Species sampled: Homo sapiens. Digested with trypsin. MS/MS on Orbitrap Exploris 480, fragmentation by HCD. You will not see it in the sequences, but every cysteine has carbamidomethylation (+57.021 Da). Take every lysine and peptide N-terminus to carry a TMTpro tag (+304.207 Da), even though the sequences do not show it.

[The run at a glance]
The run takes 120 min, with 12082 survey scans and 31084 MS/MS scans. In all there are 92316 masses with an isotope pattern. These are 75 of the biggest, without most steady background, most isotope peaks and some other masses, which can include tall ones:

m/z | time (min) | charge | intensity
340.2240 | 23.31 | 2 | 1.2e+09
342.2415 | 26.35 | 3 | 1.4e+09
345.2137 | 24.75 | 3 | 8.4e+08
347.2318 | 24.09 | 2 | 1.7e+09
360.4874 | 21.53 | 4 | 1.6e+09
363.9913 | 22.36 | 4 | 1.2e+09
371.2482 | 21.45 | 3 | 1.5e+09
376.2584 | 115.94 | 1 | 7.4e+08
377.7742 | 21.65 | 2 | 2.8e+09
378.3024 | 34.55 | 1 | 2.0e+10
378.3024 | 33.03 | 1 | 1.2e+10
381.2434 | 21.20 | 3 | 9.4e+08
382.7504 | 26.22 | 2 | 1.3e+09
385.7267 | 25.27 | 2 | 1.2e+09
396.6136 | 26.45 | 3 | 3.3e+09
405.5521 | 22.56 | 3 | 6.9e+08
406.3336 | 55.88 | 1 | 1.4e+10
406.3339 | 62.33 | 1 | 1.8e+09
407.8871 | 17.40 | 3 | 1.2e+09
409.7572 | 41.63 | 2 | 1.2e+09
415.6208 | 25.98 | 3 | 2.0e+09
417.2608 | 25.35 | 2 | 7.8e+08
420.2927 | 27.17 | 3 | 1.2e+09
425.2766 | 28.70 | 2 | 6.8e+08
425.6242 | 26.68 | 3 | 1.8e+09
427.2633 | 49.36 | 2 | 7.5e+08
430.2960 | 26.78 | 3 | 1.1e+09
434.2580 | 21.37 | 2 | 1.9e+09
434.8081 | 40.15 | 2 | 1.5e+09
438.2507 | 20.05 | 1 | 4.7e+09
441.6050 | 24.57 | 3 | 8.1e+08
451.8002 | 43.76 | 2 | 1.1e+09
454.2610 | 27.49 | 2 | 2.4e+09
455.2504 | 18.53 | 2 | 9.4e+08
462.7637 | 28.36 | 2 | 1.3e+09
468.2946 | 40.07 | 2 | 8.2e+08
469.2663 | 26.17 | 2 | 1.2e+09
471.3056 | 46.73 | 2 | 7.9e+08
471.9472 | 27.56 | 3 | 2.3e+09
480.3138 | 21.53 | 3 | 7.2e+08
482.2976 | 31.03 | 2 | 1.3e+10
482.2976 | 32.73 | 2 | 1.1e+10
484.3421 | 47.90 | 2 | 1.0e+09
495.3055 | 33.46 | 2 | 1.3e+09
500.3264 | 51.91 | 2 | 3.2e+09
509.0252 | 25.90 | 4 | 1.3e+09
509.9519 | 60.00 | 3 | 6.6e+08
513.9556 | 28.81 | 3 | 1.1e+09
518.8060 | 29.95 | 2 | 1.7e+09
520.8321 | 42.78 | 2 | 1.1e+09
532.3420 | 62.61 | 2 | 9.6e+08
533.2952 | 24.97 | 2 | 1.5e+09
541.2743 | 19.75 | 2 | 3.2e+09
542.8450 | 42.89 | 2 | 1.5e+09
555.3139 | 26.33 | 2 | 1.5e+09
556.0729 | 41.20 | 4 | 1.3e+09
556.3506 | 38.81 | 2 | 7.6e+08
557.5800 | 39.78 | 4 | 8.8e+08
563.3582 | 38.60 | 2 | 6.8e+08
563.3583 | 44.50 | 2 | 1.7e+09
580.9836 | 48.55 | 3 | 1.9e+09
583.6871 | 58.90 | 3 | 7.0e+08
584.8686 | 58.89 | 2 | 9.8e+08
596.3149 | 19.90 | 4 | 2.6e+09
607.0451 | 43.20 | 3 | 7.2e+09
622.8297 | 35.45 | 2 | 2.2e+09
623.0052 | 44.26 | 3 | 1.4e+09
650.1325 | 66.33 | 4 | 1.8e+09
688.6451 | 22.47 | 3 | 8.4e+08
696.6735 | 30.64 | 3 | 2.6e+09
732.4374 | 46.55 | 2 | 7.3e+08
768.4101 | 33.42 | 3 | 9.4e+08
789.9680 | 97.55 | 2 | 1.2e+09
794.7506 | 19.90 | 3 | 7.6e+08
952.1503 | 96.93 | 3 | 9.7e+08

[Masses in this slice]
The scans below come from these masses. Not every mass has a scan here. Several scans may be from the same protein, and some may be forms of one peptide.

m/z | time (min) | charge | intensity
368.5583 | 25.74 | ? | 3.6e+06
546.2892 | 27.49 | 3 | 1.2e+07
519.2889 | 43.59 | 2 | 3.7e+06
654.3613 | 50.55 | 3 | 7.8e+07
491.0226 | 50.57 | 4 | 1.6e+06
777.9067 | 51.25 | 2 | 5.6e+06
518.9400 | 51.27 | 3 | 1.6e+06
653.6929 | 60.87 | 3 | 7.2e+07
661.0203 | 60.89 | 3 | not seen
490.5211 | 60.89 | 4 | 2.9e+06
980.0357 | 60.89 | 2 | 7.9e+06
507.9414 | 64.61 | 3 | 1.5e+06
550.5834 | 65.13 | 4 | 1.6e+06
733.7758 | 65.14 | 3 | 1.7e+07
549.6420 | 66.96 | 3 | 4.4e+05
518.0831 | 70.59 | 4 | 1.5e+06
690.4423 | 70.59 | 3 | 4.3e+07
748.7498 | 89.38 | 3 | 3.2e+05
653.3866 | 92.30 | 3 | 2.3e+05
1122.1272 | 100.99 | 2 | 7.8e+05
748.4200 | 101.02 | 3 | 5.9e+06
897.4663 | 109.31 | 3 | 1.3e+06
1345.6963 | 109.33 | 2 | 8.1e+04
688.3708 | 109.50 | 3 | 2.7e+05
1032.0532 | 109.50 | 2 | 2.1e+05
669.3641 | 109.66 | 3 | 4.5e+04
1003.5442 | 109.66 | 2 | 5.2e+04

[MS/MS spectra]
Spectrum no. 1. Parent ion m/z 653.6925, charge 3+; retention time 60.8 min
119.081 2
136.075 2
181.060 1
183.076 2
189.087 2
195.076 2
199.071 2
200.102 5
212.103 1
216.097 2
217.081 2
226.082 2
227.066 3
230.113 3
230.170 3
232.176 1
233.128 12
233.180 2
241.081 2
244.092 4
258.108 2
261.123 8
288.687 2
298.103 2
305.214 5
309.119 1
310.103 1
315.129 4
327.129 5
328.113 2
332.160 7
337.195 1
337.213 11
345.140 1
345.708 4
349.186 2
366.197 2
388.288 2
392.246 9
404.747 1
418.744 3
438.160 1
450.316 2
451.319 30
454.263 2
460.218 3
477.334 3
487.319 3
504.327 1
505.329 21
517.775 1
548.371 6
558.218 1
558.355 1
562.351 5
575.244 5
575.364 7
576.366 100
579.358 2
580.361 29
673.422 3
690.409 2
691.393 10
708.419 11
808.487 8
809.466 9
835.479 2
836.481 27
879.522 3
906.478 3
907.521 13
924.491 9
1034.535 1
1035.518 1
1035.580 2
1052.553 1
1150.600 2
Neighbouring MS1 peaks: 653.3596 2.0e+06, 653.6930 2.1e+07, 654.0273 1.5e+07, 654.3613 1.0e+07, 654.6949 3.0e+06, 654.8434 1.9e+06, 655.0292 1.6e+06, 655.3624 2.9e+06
Proposed sequence: SLAPYAQDTQEK (confidence 99%)
From: Apolipoprotein A-IV (APOA4, P06727)
Ions assigned:
136.075,imm(Y)
189.087,internal-DT-CO
199.071,internal-DT-H2O
200.102,internal-AQ
212.103,internal-TQ-H2O
216.097,internal-QD-CO
217.081,internal-DT
230.113,internal-TQ
233.128,internal-PY-CO
244.092,internal-QD
258.108,internal-QE
261.123,internal-PY
305.214,tag ion
315.129,internal-AQD
327.129,internal-QDT-H2O
332.160,internal-APY
345.140,internal-QDT
345.708,y3-H2O++
392.246,b1+
451.319,y1+
460.218,internal-PYAQ
477.334,a2+
487.319,b2-H2O+
505.329,b2+
517.775,y6-H2O++
548.371,a3+
558.355,b3-H2O+
562.351,y2-H2O+
575.244,internal-PYAQD
576.366,b3+
580.361,y2+
673.422,b4+
690.409,y3-H2O+
691.393,y3-NH3+
708.419,y3+
808.487,a5+
809.466,y4+
836.481,b5+
879.522,a6+
906.478,y5-H2O+
907.521,b6+
924.491,y5+
1034.535,y6-H2O+
1035.518,y6-NH3+
1035.580,b7+
1052.553,y6+
1150.600,b8+

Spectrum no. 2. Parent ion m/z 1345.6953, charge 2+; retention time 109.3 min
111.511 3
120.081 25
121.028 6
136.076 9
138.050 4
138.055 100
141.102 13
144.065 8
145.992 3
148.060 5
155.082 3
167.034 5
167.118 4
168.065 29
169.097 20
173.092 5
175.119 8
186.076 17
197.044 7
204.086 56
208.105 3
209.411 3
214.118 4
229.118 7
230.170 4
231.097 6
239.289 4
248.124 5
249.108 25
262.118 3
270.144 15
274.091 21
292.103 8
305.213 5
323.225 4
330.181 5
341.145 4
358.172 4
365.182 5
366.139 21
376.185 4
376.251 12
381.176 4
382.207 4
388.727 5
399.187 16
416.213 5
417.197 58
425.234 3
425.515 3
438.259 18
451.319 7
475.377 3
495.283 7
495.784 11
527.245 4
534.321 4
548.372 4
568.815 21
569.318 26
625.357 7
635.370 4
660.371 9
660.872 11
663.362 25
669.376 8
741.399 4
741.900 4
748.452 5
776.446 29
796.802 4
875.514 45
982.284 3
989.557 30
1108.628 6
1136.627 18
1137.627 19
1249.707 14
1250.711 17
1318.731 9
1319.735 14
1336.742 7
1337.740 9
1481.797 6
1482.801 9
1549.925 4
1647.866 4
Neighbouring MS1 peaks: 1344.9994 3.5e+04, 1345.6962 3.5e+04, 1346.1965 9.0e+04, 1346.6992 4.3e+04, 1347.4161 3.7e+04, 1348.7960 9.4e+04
Proposed sequence: AGTELVNFLSYFVELGTQPATQ[Deamidated] (confidence 99%)
From: Apolipoprotein A-II (APOA2, P02652)
Ions assigned:
120.081,imm(F)
136.076,imm(Y)
148.060,y1+
231.097,y2-H2O+
249.108,y2+
270.144,internal-PAT
305.213,tag ion
376.185,internal-FVE
376.251,b1+
399.187,y4-H2O+
417.197,y4+
527.245,y5-H2O+
534.321,b3+
635.370,a4+
663.362,b4+
748.452,a5+
776.446,b5+
875.514,b6+
989.557,b7+
1108.628,a8+
1136.627,b8+
1137.627,b8+ isotope
1249.707,b9+
1250.711,b9+ isotope
1318.731,b10-H2O+
1319.735,b10-H2O+ isotope
1336.742,b10+
1337.740,b10+ isotope
1481.797,b11-H2O+
1482.801,b11-H2O+ isotope

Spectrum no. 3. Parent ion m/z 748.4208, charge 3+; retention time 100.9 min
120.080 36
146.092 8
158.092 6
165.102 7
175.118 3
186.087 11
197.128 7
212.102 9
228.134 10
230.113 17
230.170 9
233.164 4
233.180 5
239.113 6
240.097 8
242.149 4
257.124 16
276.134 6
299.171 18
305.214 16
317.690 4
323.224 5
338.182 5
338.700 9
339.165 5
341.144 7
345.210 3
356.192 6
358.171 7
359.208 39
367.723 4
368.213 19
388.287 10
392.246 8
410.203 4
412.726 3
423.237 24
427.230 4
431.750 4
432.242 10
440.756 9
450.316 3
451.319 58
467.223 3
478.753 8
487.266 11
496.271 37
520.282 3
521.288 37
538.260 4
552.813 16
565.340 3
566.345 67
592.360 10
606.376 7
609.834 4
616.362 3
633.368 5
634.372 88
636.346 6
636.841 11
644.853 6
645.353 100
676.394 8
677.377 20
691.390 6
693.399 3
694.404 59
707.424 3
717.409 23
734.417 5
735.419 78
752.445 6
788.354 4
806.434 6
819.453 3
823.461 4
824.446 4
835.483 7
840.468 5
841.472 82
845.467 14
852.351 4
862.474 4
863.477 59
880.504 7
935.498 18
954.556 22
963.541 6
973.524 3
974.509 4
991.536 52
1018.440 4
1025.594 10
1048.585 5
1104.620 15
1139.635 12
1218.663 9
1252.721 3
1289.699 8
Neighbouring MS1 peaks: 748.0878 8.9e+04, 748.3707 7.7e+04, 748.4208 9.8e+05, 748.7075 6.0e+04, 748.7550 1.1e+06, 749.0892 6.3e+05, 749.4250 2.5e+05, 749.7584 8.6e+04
Proposed sequence: SELTQQLNALFQDK (confidence 99%)
From: Apolipoprotein A-IV (APOA4, P06727)
Ions assigned:
120.080,imm(F)
158.092,internal-NA-CO
186.087,internal-NA
212.102,internal-TQ-H2O
228.134,internal-LN
230.113,internal-TQ
242.149,internal-QL
257.124,internal-QQ
276.134,internal-FQ
299.171,internal-LNA
305.214,tag ion
338.700,y3-H2O++
356.192,internal-QLN
358.171,internal-TQQ
392.246,b1+
412.726,y4-NH3++
427.230,internal-QLNA
451.319,y1+
521.288,b2+
566.345,y2+
606.376,a3+
616.362,b3-H2O+
634.372,b3+
676.394,y3-H2O+
677.377,y3-NH3+
694.404,y3+
707.424,a4+
717.409,b4-H2O+
735.419,b4+
823.461,y4-H2O+
824.446,y4-NH3+
835.483,a5+
841.472,y4+
845.467,b5-H2O+
863.477,b5+
954.556,y5+
963.541,a6+
973.524,b6-H2O+
974.509,b6-NH3+
991.536,b6+
1025.594,y6+
1104.620,b7+
1139.635,y7+
1218.663,b8+
1252.721,y8+
1289.699,b9+

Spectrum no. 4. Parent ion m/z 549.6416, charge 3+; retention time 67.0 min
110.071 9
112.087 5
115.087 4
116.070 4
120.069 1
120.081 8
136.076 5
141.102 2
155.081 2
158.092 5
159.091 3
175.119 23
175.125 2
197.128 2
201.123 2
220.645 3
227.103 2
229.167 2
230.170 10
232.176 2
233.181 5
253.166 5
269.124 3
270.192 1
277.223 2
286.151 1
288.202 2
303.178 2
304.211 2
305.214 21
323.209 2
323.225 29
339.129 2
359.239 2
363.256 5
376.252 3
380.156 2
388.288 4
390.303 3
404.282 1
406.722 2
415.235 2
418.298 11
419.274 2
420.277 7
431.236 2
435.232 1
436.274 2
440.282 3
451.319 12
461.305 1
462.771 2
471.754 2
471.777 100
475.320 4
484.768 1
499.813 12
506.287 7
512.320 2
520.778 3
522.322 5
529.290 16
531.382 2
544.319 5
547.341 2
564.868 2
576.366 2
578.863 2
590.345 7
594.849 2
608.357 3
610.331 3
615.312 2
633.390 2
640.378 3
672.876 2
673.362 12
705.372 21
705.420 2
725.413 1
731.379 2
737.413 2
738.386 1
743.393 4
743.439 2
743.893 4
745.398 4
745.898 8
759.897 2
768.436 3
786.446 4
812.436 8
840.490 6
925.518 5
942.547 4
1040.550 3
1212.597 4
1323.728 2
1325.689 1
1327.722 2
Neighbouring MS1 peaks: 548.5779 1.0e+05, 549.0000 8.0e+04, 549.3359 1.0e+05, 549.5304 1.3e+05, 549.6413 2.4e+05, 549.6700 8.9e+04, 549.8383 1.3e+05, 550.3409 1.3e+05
Proposed sequence: IGDN[Deamidated]LRELQQR (confidence 99%)
From: Apolipoprotein A-IV (APOA4, P06727)
Ions assigned:
112.087,imm(R-NH3)
158.092,y1-NH3+
175.119,y1+
270.192,internal-LR
286.151,y2-NH3+
303.178,y2+
305.214,tag ion
390.303,a1+
406.722,y6-NH3++
415.235,y6++
418.298,b1+
431.236,y3+
462.771,y7-H2O++
471.777,y7++
475.320,b2+
512.320,internal-LREL
520.778,y8-NH3++
529.290,y8++
544.319,y4+
590.345,b3+
615.312,y10++
672.876,b9++
673.362,y5+
705.372,b4+
812.436,y6-NH3+
925.518,y7-NH3+
942.547,y7+
1040.550,y8-NH3+
1212.597,y10-NH3+
1327.722,b9-NH3+

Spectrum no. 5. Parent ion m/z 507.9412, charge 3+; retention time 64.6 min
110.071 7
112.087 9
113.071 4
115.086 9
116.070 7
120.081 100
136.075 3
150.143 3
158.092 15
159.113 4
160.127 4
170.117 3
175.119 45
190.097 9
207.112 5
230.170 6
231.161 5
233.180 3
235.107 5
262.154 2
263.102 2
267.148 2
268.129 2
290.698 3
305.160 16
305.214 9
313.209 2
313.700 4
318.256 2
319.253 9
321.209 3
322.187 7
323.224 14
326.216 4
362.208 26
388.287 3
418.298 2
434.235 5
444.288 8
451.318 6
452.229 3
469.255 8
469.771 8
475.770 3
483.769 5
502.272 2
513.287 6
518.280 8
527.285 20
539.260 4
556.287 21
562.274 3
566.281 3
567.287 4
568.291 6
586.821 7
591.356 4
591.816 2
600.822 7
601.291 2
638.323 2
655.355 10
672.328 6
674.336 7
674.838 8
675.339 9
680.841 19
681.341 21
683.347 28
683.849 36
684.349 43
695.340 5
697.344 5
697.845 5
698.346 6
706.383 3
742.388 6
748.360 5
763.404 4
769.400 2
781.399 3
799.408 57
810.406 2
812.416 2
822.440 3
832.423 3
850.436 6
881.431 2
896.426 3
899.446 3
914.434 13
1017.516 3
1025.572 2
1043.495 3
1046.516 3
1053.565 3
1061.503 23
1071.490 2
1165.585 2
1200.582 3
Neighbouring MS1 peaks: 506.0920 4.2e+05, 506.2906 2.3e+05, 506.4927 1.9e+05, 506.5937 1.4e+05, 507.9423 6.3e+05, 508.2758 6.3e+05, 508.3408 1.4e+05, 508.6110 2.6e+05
Proposed sequence: RFN[Deamidated]GSVSFFR (confidence 99%)
From: Microfibril-associated glycoprotein 4 (MFAP4, P55083)
Ions assigned:
112.087,imm(R-NH3)
120.081,imm(F)
158.092,y1-NH3+
175.119,y1+
207.112,internal-SF-CO
231.161,b1++
235.107,internal-SF
263.102,internal-FN[Deamidated]
305.160,y2-NH3+
305.214,tag ion
322.187,y2+
362.208,b3++
434.235,b5++
452.229,y3-NH3+
469.255,y3+
483.769,b6++
518.280,b7-H2O++
527.285,b7++
539.260,y4-NH3+
556.287,y4+
591.356,b2-NH3+
591.816,b8-H2O++
600.822,b8++
638.323,y5-NH3+
655.355,y5+
706.383,b3-NH3+
742.388,y6+
763.404,b4-NH3+
781.399,y7-H2O+
799.408,y7+
850.436,b5-NH3+
896.426,y8-H2O+
914.434,y8+
1025.572,a7+
1043.495,y9-H2O+
1053.565,b7+
1061.503,y9+

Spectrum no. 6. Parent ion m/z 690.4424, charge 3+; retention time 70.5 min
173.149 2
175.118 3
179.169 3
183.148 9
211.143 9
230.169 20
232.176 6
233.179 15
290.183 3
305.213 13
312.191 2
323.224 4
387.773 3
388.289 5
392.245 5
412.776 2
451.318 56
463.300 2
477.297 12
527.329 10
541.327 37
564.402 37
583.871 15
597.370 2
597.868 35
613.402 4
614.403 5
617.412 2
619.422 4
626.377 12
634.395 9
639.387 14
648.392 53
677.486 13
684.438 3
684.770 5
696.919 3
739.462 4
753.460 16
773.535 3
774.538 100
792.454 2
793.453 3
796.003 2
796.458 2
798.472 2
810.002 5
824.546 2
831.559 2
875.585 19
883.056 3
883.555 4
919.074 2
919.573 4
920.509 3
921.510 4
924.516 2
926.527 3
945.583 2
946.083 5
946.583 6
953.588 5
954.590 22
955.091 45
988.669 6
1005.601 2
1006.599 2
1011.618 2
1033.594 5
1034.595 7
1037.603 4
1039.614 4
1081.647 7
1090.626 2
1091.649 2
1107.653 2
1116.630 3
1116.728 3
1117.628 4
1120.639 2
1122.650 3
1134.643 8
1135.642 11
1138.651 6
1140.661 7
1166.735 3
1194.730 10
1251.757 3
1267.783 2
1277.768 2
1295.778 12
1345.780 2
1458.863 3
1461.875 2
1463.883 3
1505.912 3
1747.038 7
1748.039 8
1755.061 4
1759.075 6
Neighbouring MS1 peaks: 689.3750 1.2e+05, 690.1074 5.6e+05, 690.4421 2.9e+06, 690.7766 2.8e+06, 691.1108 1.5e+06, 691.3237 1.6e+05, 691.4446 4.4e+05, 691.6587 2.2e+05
Proposed sequence: SKEQLTPLIK (confidence 99%)
From: Apolipoprotein A-II (APOA2, P02652)
Ions assigned:
183.148,internal-PL-CO
211.143,internal-PL
305.213,tag ion
312.191,internal-LTP
387.773,y4++
392.245,b1+
412.776,b2++
451.318,y1+
477.297,b3++
541.327,b4++
564.402,y2+
597.868,b5++
639.387,b6-H2O++
648.392,b6++
677.486,y3+
684.438,parent-H2O+++
684.770,parent-NH3+++
696.919,b7++
753.460,b8++
774.538,y4+
810.002,b9++
824.546,b2+
875.585,y5+
953.588,b3+
988.669,y6+
1081.647,b4+
1116.728,y7+
1166.735,a5+
1194.730,b5+
1267.783,a6+
1277.768,b6-H2O+
1295.778,b6+
1505.912,b8+

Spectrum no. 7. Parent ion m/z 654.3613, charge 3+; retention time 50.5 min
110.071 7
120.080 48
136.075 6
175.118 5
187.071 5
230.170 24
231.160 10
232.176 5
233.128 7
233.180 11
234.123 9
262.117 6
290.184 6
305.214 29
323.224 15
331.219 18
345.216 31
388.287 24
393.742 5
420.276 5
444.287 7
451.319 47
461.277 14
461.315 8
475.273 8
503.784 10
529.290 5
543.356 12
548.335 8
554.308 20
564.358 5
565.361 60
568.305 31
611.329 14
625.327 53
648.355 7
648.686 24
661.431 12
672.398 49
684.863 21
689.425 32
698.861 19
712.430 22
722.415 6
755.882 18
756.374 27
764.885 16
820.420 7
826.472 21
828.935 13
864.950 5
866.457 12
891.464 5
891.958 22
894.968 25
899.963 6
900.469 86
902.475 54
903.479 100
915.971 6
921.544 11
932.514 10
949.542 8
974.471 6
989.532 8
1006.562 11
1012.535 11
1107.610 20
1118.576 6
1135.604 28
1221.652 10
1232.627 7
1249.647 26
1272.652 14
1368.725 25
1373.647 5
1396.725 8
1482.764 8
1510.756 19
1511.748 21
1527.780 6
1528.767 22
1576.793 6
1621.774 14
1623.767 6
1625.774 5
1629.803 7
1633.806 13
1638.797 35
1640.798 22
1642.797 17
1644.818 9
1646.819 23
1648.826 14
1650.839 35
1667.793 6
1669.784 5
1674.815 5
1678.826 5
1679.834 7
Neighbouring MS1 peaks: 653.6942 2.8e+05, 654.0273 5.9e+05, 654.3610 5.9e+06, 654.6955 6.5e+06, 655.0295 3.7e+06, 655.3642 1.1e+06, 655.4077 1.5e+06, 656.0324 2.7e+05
Proposed sequence: RVEPYGENFNK (confidence 99%)
From: Apolipoprotein A-IV (APOA4, P06727)
Ions assigned:
120.080,imm(F)
136.075,imm(Y)
187.071,internal-GE
231.160,b1++
234.123,internal-NF-CO
262.117,internal-NF
305.214,tag ion
345.216,b3++
393.742,b4++
451.319,y1+
461.315,b1+
475.273,b5++
503.784,b6++
543.356,b2-NH3+
548.335,y2-NH3+
565.361,y2+
568.305,b7++
625.327,b8++
648.355,parent-H2O+++
648.686,parent-NH3+++
661.431,a3+
672.398,b3-NH3+
689.425,b3+
698.861,b9++
712.430,y3+
755.882,b10++
826.472,y4+
921.544,a5+
932.514,b5-NH3+
949.542,b5+
989.532,b6-NH3+
1006.562,b6+
1012.535,y6+
1107.610,a7+
1118.576,b7-NH3+
1135.604,b7+
1221.652,a8+
1232.627,b8-NH3+
1249.647,b8+
1272.652,y8+
1368.725,a9+
1396.725,b9+
1482.764,a10+
1510.756,b10+
1511.748,b10+ isotope

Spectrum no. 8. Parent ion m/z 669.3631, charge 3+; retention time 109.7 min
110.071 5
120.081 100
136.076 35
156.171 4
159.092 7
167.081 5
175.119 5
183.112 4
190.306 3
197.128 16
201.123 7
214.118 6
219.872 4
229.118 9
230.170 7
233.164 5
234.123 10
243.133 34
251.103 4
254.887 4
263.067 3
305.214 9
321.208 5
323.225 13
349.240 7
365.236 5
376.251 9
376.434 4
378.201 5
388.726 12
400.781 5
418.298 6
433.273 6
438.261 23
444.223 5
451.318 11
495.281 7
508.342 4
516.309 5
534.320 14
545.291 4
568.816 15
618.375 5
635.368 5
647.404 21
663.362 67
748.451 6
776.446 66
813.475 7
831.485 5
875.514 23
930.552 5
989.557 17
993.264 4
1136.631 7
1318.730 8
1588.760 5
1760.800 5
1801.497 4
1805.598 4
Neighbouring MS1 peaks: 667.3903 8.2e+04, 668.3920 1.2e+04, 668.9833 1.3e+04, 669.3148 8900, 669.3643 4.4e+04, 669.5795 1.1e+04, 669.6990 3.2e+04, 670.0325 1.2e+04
Relative to scan 2, the neutral mass is about 684.31 Da lighter. The peaks in common include scan 2's b1+, b3+, b4+, b5+, b6+, b7+ and b8+.
Proposed sequence: AGTELVNFLSYFVEL (confidence 99%)
From: Apolipoprotein A-II (APOA2, P02652)
Ions assigned:
120.081,imm(F)
136.076,imm(Y)
183.112,internal-LS-H2O
201.123,internal-LS
214.118,internal-VN
229.118,internal-VE
243.133,y2-H2O+
251.103,internal-SY
305.214,tag ion
376.251,b1+
433.273,b2+
516.309,b3-H2O+
534.320,b3+
635.368,a4+
663.362,b4+
748.451,a5+
776.446,b5+
875.514,b6+
989.557,b7+
1136.631,b8+
1318.730,b10-H2O+

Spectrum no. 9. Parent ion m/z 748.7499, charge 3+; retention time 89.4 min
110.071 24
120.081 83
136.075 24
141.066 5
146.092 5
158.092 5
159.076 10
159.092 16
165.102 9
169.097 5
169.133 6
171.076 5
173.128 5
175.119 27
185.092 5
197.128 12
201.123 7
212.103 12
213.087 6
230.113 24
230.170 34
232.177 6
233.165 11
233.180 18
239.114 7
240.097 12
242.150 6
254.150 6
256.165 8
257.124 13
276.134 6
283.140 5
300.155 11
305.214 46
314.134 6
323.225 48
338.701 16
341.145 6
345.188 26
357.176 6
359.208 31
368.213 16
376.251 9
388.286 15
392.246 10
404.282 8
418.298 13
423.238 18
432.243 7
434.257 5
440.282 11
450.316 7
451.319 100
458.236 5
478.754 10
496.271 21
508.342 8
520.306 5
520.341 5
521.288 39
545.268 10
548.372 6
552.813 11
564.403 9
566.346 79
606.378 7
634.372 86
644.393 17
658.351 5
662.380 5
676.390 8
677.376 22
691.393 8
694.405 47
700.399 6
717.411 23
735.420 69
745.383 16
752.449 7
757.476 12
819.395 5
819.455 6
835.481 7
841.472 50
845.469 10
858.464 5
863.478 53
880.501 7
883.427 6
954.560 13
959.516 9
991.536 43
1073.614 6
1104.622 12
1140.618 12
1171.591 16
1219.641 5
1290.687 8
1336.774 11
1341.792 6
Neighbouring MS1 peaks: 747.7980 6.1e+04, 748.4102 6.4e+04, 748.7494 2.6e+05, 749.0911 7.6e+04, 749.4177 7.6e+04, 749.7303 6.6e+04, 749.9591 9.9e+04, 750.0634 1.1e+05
Relative to scan 3, this peptide measures about 0.99 Da heavier. Shared peaks include that scan's b5+, b6+, b7+, y1+, y2+, y3+, y4+ and y5+. Moved by the same mass: that scan's b8+ to 1219.641, b9+ to 1290.687, y7+ to 1140.618.
Proposed sequence: SELTQQLN[Deamidated]ALFQDK (confidence 98%)
From: Apolipoprotein A-IV (APOA4, P06727)
Ions assigned:
120.081,imm(F)
212.103,internal-TQ-H2O
230.113,internal-TQ
242.150,internal-QL
257.124,internal-QQ
276.134,internal-FQ
300.155,internal-LN[Deamidated]A
305.214,tag ion
338.701,y3-H2O++
357.176,internal-QLN[Deamidated]
392.246,b1+
451.319,y1+
521.288,b2+
566.346,y2+
606.378,a3+
634.372,b3+
676.390,y3-H2O+
677.376,y3-NH3+
694.405,y3+
717.411,b4-H2O+
735.420,b4+
835.481,a5+
841.472,y4+
845.469,b5-H2O+
863.478,b5+
954.560,y5+
991.536,b6+
1104.622,b7+
1140.618,y7+
1219.641,b8+
1290.687,b9+

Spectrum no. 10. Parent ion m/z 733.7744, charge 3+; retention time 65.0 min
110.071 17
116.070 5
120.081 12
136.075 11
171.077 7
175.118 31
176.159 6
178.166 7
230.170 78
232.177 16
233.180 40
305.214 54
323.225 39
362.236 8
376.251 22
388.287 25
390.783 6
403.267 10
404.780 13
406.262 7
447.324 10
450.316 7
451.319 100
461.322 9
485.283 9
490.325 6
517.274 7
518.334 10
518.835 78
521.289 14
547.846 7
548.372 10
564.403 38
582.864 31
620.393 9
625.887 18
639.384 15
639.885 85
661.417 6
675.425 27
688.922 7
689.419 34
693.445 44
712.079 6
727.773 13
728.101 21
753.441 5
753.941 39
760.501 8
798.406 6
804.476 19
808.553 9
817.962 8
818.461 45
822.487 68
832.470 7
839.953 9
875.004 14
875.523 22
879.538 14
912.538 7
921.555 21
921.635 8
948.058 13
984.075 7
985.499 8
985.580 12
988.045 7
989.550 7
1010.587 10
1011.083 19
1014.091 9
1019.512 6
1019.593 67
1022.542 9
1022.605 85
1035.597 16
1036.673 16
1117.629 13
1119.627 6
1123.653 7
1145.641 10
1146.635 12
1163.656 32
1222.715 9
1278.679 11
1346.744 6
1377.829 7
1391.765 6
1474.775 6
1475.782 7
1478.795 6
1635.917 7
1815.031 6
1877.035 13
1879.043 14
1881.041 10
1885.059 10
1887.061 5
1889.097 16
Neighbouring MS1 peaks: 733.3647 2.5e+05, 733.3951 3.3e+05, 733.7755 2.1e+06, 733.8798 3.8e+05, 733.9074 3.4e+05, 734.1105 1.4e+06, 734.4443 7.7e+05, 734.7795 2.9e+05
Proposed sequence: AKIDQNVEELK (confidence 99%)
From: Apolipoprotein A-IV (APOA4, P06727)
Ions assigned:
305.214,tag ion
376.251,b1+
404.780,b2++
451.319,y1+
461.322,b3++
518.835,b4++
564.403,y2+
582.864,b5++
639.885,b6++
661.417,internal-KID
689.419,b7++
693.445,y3+
727.773,parent-H2O+++
728.101,parent-NH3+++
753.941,b8++
804.476,y4-H2O+
808.553,b2+
818.461,b9++
822.487,y4+
875.004,b10++
912.538,y10++
921.555,y5+
921.635,b3+
1035.597,y6+
1145.641,y7-H2O+
1146.635,y7-NH3+
1163.656,y7+
1278.679,y8+
1377.829,b7+
1391.765,y9+
1635.917,b9+

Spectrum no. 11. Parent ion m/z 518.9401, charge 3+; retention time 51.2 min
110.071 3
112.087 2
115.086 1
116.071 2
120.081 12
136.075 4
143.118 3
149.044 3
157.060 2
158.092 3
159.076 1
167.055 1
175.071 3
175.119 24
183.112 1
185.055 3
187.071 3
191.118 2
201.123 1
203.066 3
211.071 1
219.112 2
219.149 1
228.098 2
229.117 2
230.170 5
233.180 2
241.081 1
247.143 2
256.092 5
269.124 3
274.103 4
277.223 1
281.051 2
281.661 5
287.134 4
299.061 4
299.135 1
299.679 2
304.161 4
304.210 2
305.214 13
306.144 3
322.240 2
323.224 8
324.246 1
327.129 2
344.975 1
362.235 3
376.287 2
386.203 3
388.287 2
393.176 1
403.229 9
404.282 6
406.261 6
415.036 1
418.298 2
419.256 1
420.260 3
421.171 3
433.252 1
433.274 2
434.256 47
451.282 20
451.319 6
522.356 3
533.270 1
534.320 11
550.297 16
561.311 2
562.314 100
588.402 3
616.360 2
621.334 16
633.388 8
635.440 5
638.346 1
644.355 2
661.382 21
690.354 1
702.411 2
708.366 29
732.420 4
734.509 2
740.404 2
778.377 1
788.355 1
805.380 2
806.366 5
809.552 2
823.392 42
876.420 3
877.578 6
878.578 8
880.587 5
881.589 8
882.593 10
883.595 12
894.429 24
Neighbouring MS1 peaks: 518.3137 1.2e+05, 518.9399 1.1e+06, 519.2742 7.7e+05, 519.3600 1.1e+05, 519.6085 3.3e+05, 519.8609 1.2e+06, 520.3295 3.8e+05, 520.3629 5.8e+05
Proposed sequence: EQVAN[Deamidated]SAFVER (confidence 99%)
From: Heat shock protein HSP 90-beta (HSP90AB1, P08238) (or a close relative)
Ions assigned:
112.087,imm(R-NH3)
120.081,imm(F)
158.092,y1-NH3+
159.076,internal-SA
175.071,internal-N[Deamidated]S-CO
175.119,y1+
185.055,internal-N[Deamidated]S-H2O
187.071,internal-AN[Deamidated]
191.118,internal-AF-CO
201.123,internal-VE-CO
203.066,internal-N[Deamidated]S
219.112,internal-AF
219.149,internal-FV-CO
229.117,internal-VE
247.143,internal-FV
256.092,internal-AN[Deamidated]S-H2O
274.103,internal-AN[Deamidated]S
287.134,y2-NH3+
304.161,y2+
305.214,tag ion
306.144,internal-SAF
386.203,y3-NH3+
403.229,y3+
406.261,a1+
421.171,internal-N[Deamidated]SAF
434.256,b1+
533.270,y4-NH3+
534.320,a2+
550.297,y4+
562.314,b2+
621.334,y5+
633.388,a3+
644.355,b3-NH3+
661.382,b3+
690.354,y6-H2O+
708.366,y6+
732.420,b4+
805.380,y7-H2O+
806.366,y7-NH3+
823.392,y7+
876.420,y8-H2O+
894.429,y8+

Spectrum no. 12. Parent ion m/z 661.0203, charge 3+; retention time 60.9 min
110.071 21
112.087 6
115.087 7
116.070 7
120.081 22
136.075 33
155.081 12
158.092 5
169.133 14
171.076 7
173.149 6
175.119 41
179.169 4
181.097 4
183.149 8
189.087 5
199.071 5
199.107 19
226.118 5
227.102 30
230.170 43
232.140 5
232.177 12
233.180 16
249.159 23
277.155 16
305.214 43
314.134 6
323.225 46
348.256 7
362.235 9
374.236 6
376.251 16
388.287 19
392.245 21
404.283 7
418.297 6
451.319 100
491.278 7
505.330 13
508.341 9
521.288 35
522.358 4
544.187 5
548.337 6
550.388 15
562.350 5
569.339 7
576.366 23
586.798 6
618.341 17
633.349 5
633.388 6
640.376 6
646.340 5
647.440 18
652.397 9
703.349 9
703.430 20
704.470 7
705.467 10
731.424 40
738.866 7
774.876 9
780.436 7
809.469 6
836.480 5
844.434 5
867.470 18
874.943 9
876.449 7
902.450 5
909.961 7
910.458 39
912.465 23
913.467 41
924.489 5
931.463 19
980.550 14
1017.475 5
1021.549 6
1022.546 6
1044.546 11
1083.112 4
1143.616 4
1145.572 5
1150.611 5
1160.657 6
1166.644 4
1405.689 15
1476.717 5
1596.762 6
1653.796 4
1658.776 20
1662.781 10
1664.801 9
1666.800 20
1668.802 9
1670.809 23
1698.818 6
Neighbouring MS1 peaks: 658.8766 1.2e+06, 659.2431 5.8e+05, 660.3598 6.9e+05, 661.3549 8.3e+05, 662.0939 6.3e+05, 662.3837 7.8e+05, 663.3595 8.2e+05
Compared with scan 1, the neutral mass is about 21.98 Da heavier. Recurring here: scan 1's b1+, b2+, b3+, b5+, y1+ and y4+.
Proposed sequence: SLAPYAQDTQEK with a sodium ion in place of a proton (+21.982 Da); the site is not settled (confidence 90%)
From: Apolipoprotein A-IV (APOA4, P06727)
Ions assigned:
136.075,imm(Y)
305.214,tag ion
392.245,b1+
451.319,y1+
505.330,b2+
562.350,y2-H2O+
576.366,b3+
703.349,y9++
738.866,y10++
809.469,y4+
836.480,b5+
1145.572,y7+
1405.689,y9+
1476.717,y10+

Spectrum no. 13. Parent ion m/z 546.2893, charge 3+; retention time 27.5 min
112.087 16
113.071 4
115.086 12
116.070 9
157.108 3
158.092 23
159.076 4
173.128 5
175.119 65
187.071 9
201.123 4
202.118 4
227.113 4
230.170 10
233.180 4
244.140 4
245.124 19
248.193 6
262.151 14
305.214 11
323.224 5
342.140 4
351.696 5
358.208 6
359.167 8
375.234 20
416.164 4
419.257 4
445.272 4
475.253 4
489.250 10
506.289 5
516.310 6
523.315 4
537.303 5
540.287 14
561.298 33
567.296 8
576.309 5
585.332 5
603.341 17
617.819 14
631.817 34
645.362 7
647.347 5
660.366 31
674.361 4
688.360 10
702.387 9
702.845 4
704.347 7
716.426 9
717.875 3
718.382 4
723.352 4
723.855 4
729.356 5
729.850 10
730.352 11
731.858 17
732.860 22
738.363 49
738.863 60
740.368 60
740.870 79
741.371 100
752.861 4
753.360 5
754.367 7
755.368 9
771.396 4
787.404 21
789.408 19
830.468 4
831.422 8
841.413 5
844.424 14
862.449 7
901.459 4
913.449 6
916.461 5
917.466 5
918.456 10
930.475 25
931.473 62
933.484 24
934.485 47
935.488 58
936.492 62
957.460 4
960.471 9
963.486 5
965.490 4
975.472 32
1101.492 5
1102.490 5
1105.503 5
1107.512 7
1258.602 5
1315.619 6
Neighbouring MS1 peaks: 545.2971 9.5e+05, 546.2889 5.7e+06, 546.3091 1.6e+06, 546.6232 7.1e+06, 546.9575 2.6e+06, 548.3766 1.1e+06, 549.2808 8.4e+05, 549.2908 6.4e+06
Proposed sequence: GGSRGEEVGELSR (confidence 99%)
From: 2',3'-cyclic-nucleotide 3'-phosphodiesterase (CNP, P09543)
Ions assigned:
112.087,imm(R-NH3)
157.108,y1-H2O+
158.092,y1-NH3+
175.119,y1+
244.140,y2-H2O+
245.124,y2-NH3+
262.151,y2+
305.214,tag ion
351.696,b5-NH3++
358.208,y3-NH3+
375.234,y3+
419.257,b2+
489.250,b7++
506.289,b3+
540.287,parent-H2O+++
561.298,y5+
567.296,b9++
631.817,b10++
645.362,b4-NH3+
660.366,y6+
688.360,b11++
702.387,b5-NH3+
771.396,y7-H2O+
789.408,y7+
831.422,b6-NH3+
918.456,y8+
957.460,y9-H2O+
960.471,b7-NH3+
975.472,y9+
1258.602,y12-NH3+

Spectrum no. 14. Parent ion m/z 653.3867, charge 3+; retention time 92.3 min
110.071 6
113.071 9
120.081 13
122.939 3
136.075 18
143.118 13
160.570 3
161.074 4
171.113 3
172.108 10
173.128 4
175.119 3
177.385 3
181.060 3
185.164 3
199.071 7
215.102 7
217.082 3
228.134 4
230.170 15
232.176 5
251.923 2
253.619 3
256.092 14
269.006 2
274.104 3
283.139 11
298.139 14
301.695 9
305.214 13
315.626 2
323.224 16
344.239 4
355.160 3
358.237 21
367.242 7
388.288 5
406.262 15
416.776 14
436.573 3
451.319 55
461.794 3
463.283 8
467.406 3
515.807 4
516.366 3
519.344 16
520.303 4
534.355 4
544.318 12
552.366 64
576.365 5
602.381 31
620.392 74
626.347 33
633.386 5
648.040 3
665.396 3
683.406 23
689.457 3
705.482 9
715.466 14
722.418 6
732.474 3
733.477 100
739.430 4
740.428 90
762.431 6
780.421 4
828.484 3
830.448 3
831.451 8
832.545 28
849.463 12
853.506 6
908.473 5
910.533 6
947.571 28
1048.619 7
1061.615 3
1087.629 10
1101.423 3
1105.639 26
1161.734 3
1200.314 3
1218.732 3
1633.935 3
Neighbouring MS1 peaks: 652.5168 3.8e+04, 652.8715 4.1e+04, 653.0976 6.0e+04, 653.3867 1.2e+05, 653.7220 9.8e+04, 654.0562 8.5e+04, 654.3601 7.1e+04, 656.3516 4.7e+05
Proposed sequence: TLTIVDTGIGMTK (confidence 50%); or TLTLVDTGIGMTK (confidence 50%)
The I/L forms fit the peaks equally well.
From: Heat shock protein HSP 90-beta (HSP90AB1, P08238) (or a close relative)
Ions assigned for the leading candidate:
143.118,internal-GI-CO
171.113,internal-GI
199.071,internal-DT-H2O
215.102,internal-VD
217.082,internal-DT
228.134,internal-GIG
256.092,internal-DTG-H2O
274.104,internal-DTG
305.214,tag ion
406.262,b1+
451.319,y1+
519.344,b2+
534.355,y2-H2O+
552.366,y2+
602.381,b3-H2O+
620.392,b3+
665.396,y3-H2O+
683.406,y3+
705.482,a4+
715.466,b4-H2O+
722.418,y4-H2O+
733.477,b4+
740.428,y4+
832.545,b5+
853.506,y5+
910.533,y6+
947.571,b6+
1048.619,b7+
1087.629,b8-H2O+
1105.639,b8+
1218.732,b9+

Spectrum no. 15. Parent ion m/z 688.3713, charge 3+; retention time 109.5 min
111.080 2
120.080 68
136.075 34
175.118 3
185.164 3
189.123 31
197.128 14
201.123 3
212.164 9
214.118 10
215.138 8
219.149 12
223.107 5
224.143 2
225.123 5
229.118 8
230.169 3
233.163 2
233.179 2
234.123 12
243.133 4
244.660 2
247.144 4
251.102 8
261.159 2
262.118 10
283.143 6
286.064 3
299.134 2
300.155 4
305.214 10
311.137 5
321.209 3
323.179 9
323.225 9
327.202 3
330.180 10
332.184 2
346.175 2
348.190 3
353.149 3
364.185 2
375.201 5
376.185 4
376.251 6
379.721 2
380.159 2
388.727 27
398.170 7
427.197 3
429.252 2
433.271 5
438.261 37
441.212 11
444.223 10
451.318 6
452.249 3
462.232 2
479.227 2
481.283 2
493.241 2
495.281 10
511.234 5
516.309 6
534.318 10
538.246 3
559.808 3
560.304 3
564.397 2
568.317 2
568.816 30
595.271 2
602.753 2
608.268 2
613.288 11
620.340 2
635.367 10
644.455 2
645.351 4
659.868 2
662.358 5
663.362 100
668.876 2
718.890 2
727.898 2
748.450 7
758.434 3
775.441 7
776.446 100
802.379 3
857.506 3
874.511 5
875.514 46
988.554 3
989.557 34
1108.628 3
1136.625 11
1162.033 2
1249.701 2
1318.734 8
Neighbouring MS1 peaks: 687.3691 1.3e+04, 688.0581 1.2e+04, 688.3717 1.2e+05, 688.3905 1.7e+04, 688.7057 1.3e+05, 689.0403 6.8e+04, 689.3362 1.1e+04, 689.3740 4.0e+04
Compared with scan 8, the neutral mass is about 57.02 Da heavier. The peaks in common include scan 8's b1+, b2+, b3+, b4+, b5+, b6+, b7+ and b8+.
Proposed sequence: AGTELVNFLSYFVELG (confidence 99%)
From: Apolipoprotein A-II (APOA2, P02652)
Ions assigned:
120.080,imm(F)
136.075,imm(Y)
189.123,y2+
201.123,internal-LS
214.118,internal-VN
215.138,internal-EL-CO
219.149,internal-FV-CO
223.107,internal-SY-CO
225.123,internal-EL-H2O
229.118,internal-VE
233.163,internal-FL-CO
234.123,internal-NF-CO
243.133,internal-EL
247.144,internal-FV
251.102,internal-SY
261.159,internal-FL
262.118,internal-NF
283.143,internal-YF-CO
300.155,y3-H2O+
305.214,tag ion
311.137,internal-YF
327.202,internal-LVN
330.180,internal-FLS-H2O
346.175,internal-LSY-H2O
348.190,internal-FLS
364.185,internal-LSY
375.201,internal-NFL
376.185,internal-FVE
376.251,b1+
380.159,internal-SYF-H2O
398.170,internal-SYF
433.271,b2+
462.232,internal-NFLS
516.309,b3-H2O+
534.318,b3+
635.367,a4+
645.351,b4-H2O+
663.362,b4+
748.450,a5+
758.434,b5-H2O+
776.446,b5+
857.506,b6-H2O+
875.514,b6+
989.557,b7+
1108.628,a8+
1136.625,b8+
1249.701,b9+
1318.734,b10-H2O+

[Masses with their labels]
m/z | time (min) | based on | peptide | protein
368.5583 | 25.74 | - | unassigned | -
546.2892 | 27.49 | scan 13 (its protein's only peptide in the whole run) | GGSRGEEVGELSR | CNP (rests on one peptide)
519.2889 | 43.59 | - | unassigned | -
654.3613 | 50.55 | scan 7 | RVEPYGENFNK | APOA4
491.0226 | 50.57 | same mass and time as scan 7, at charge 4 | RVEPYGENFNK | APOA4
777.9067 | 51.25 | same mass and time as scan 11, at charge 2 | EQVAN[Deamidated]SAFVER | HSP90AB1 (or a close relative)
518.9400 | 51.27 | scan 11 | EQVAN[Deamidated]SAFVER | HSP90AB1 (or a close relative)
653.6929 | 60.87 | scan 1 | SLAPYAQDTQEK | APOA4
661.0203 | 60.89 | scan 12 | SLAPYAQDTQEK and a sodium ion in place of a proton (+21.982 Da), position not fixed by the fragments | APOA4
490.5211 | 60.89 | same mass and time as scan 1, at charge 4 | SLAPYAQDTQEK | APOA4
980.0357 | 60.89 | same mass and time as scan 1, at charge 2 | SLAPYAQDTQEK | APOA4
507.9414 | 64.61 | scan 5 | RFN[Deamidated]GSVSFFR | MFAP4
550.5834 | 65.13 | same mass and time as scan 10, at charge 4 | AKIDQNVEELK | APOA4
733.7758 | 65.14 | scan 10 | AKIDQNVEELK | APOA4
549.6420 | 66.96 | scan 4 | IGDN[Deamidated]LRELQQR | APOA4
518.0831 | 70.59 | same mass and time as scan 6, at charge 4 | SKEQLTPLIK | APOA2
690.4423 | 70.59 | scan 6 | SKEQLTPLIK | APOA2
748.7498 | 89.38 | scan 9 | SELTQQLN[Deamidated]ALFQDK | APOA4
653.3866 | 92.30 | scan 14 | TLTIVDTGIGMTK (I or L uncertain) | HSP90AB1 (or a close relative)
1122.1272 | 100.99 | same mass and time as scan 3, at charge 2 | SELTQQLNALFQDK | APOA4
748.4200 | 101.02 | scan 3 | SELTQQLNALFQDK | APOA4
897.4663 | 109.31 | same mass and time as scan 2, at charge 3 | AGTELVNFLSYFVELGTQPATQ[Deamidated] | APOA2
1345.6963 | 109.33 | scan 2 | AGTELVNFLSYFVELGTQPATQ[Deamidated] | APOA2
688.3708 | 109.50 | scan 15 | AGTELVNFLSYFVELG | APOA2
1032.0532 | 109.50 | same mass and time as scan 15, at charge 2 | AGTELVNFLSYFVELG | APOA2
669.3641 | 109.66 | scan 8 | AGTELVNFLSYFVEL | APOA2
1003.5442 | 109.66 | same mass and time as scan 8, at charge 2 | AGTELVNFLSYFVEL | APOA2

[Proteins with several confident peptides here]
- Scans 1, 3, 4, 7, 9, 10 and 12: 5 peptides of Apolipoprotein A-IV (APOA4, P06727). These scans cover residues 52-65, 124-134, 188-198, 222-233 and 306-316 of its 396 residues.
- Scans 2, 6, 8 and 15: 4 peptides of Apolipoprotein A-II (APOA2, P02652). These scans cover residues 68-77 and 79-100 of its 100 residues.
- Scans 11 and 14: 2 peptides of Heat shock protein HSP 90-beta (HSP90AB1, P08238). These scans cover residues 83-95 and 492-502 of its 724 residues. Each could also come from a close relative.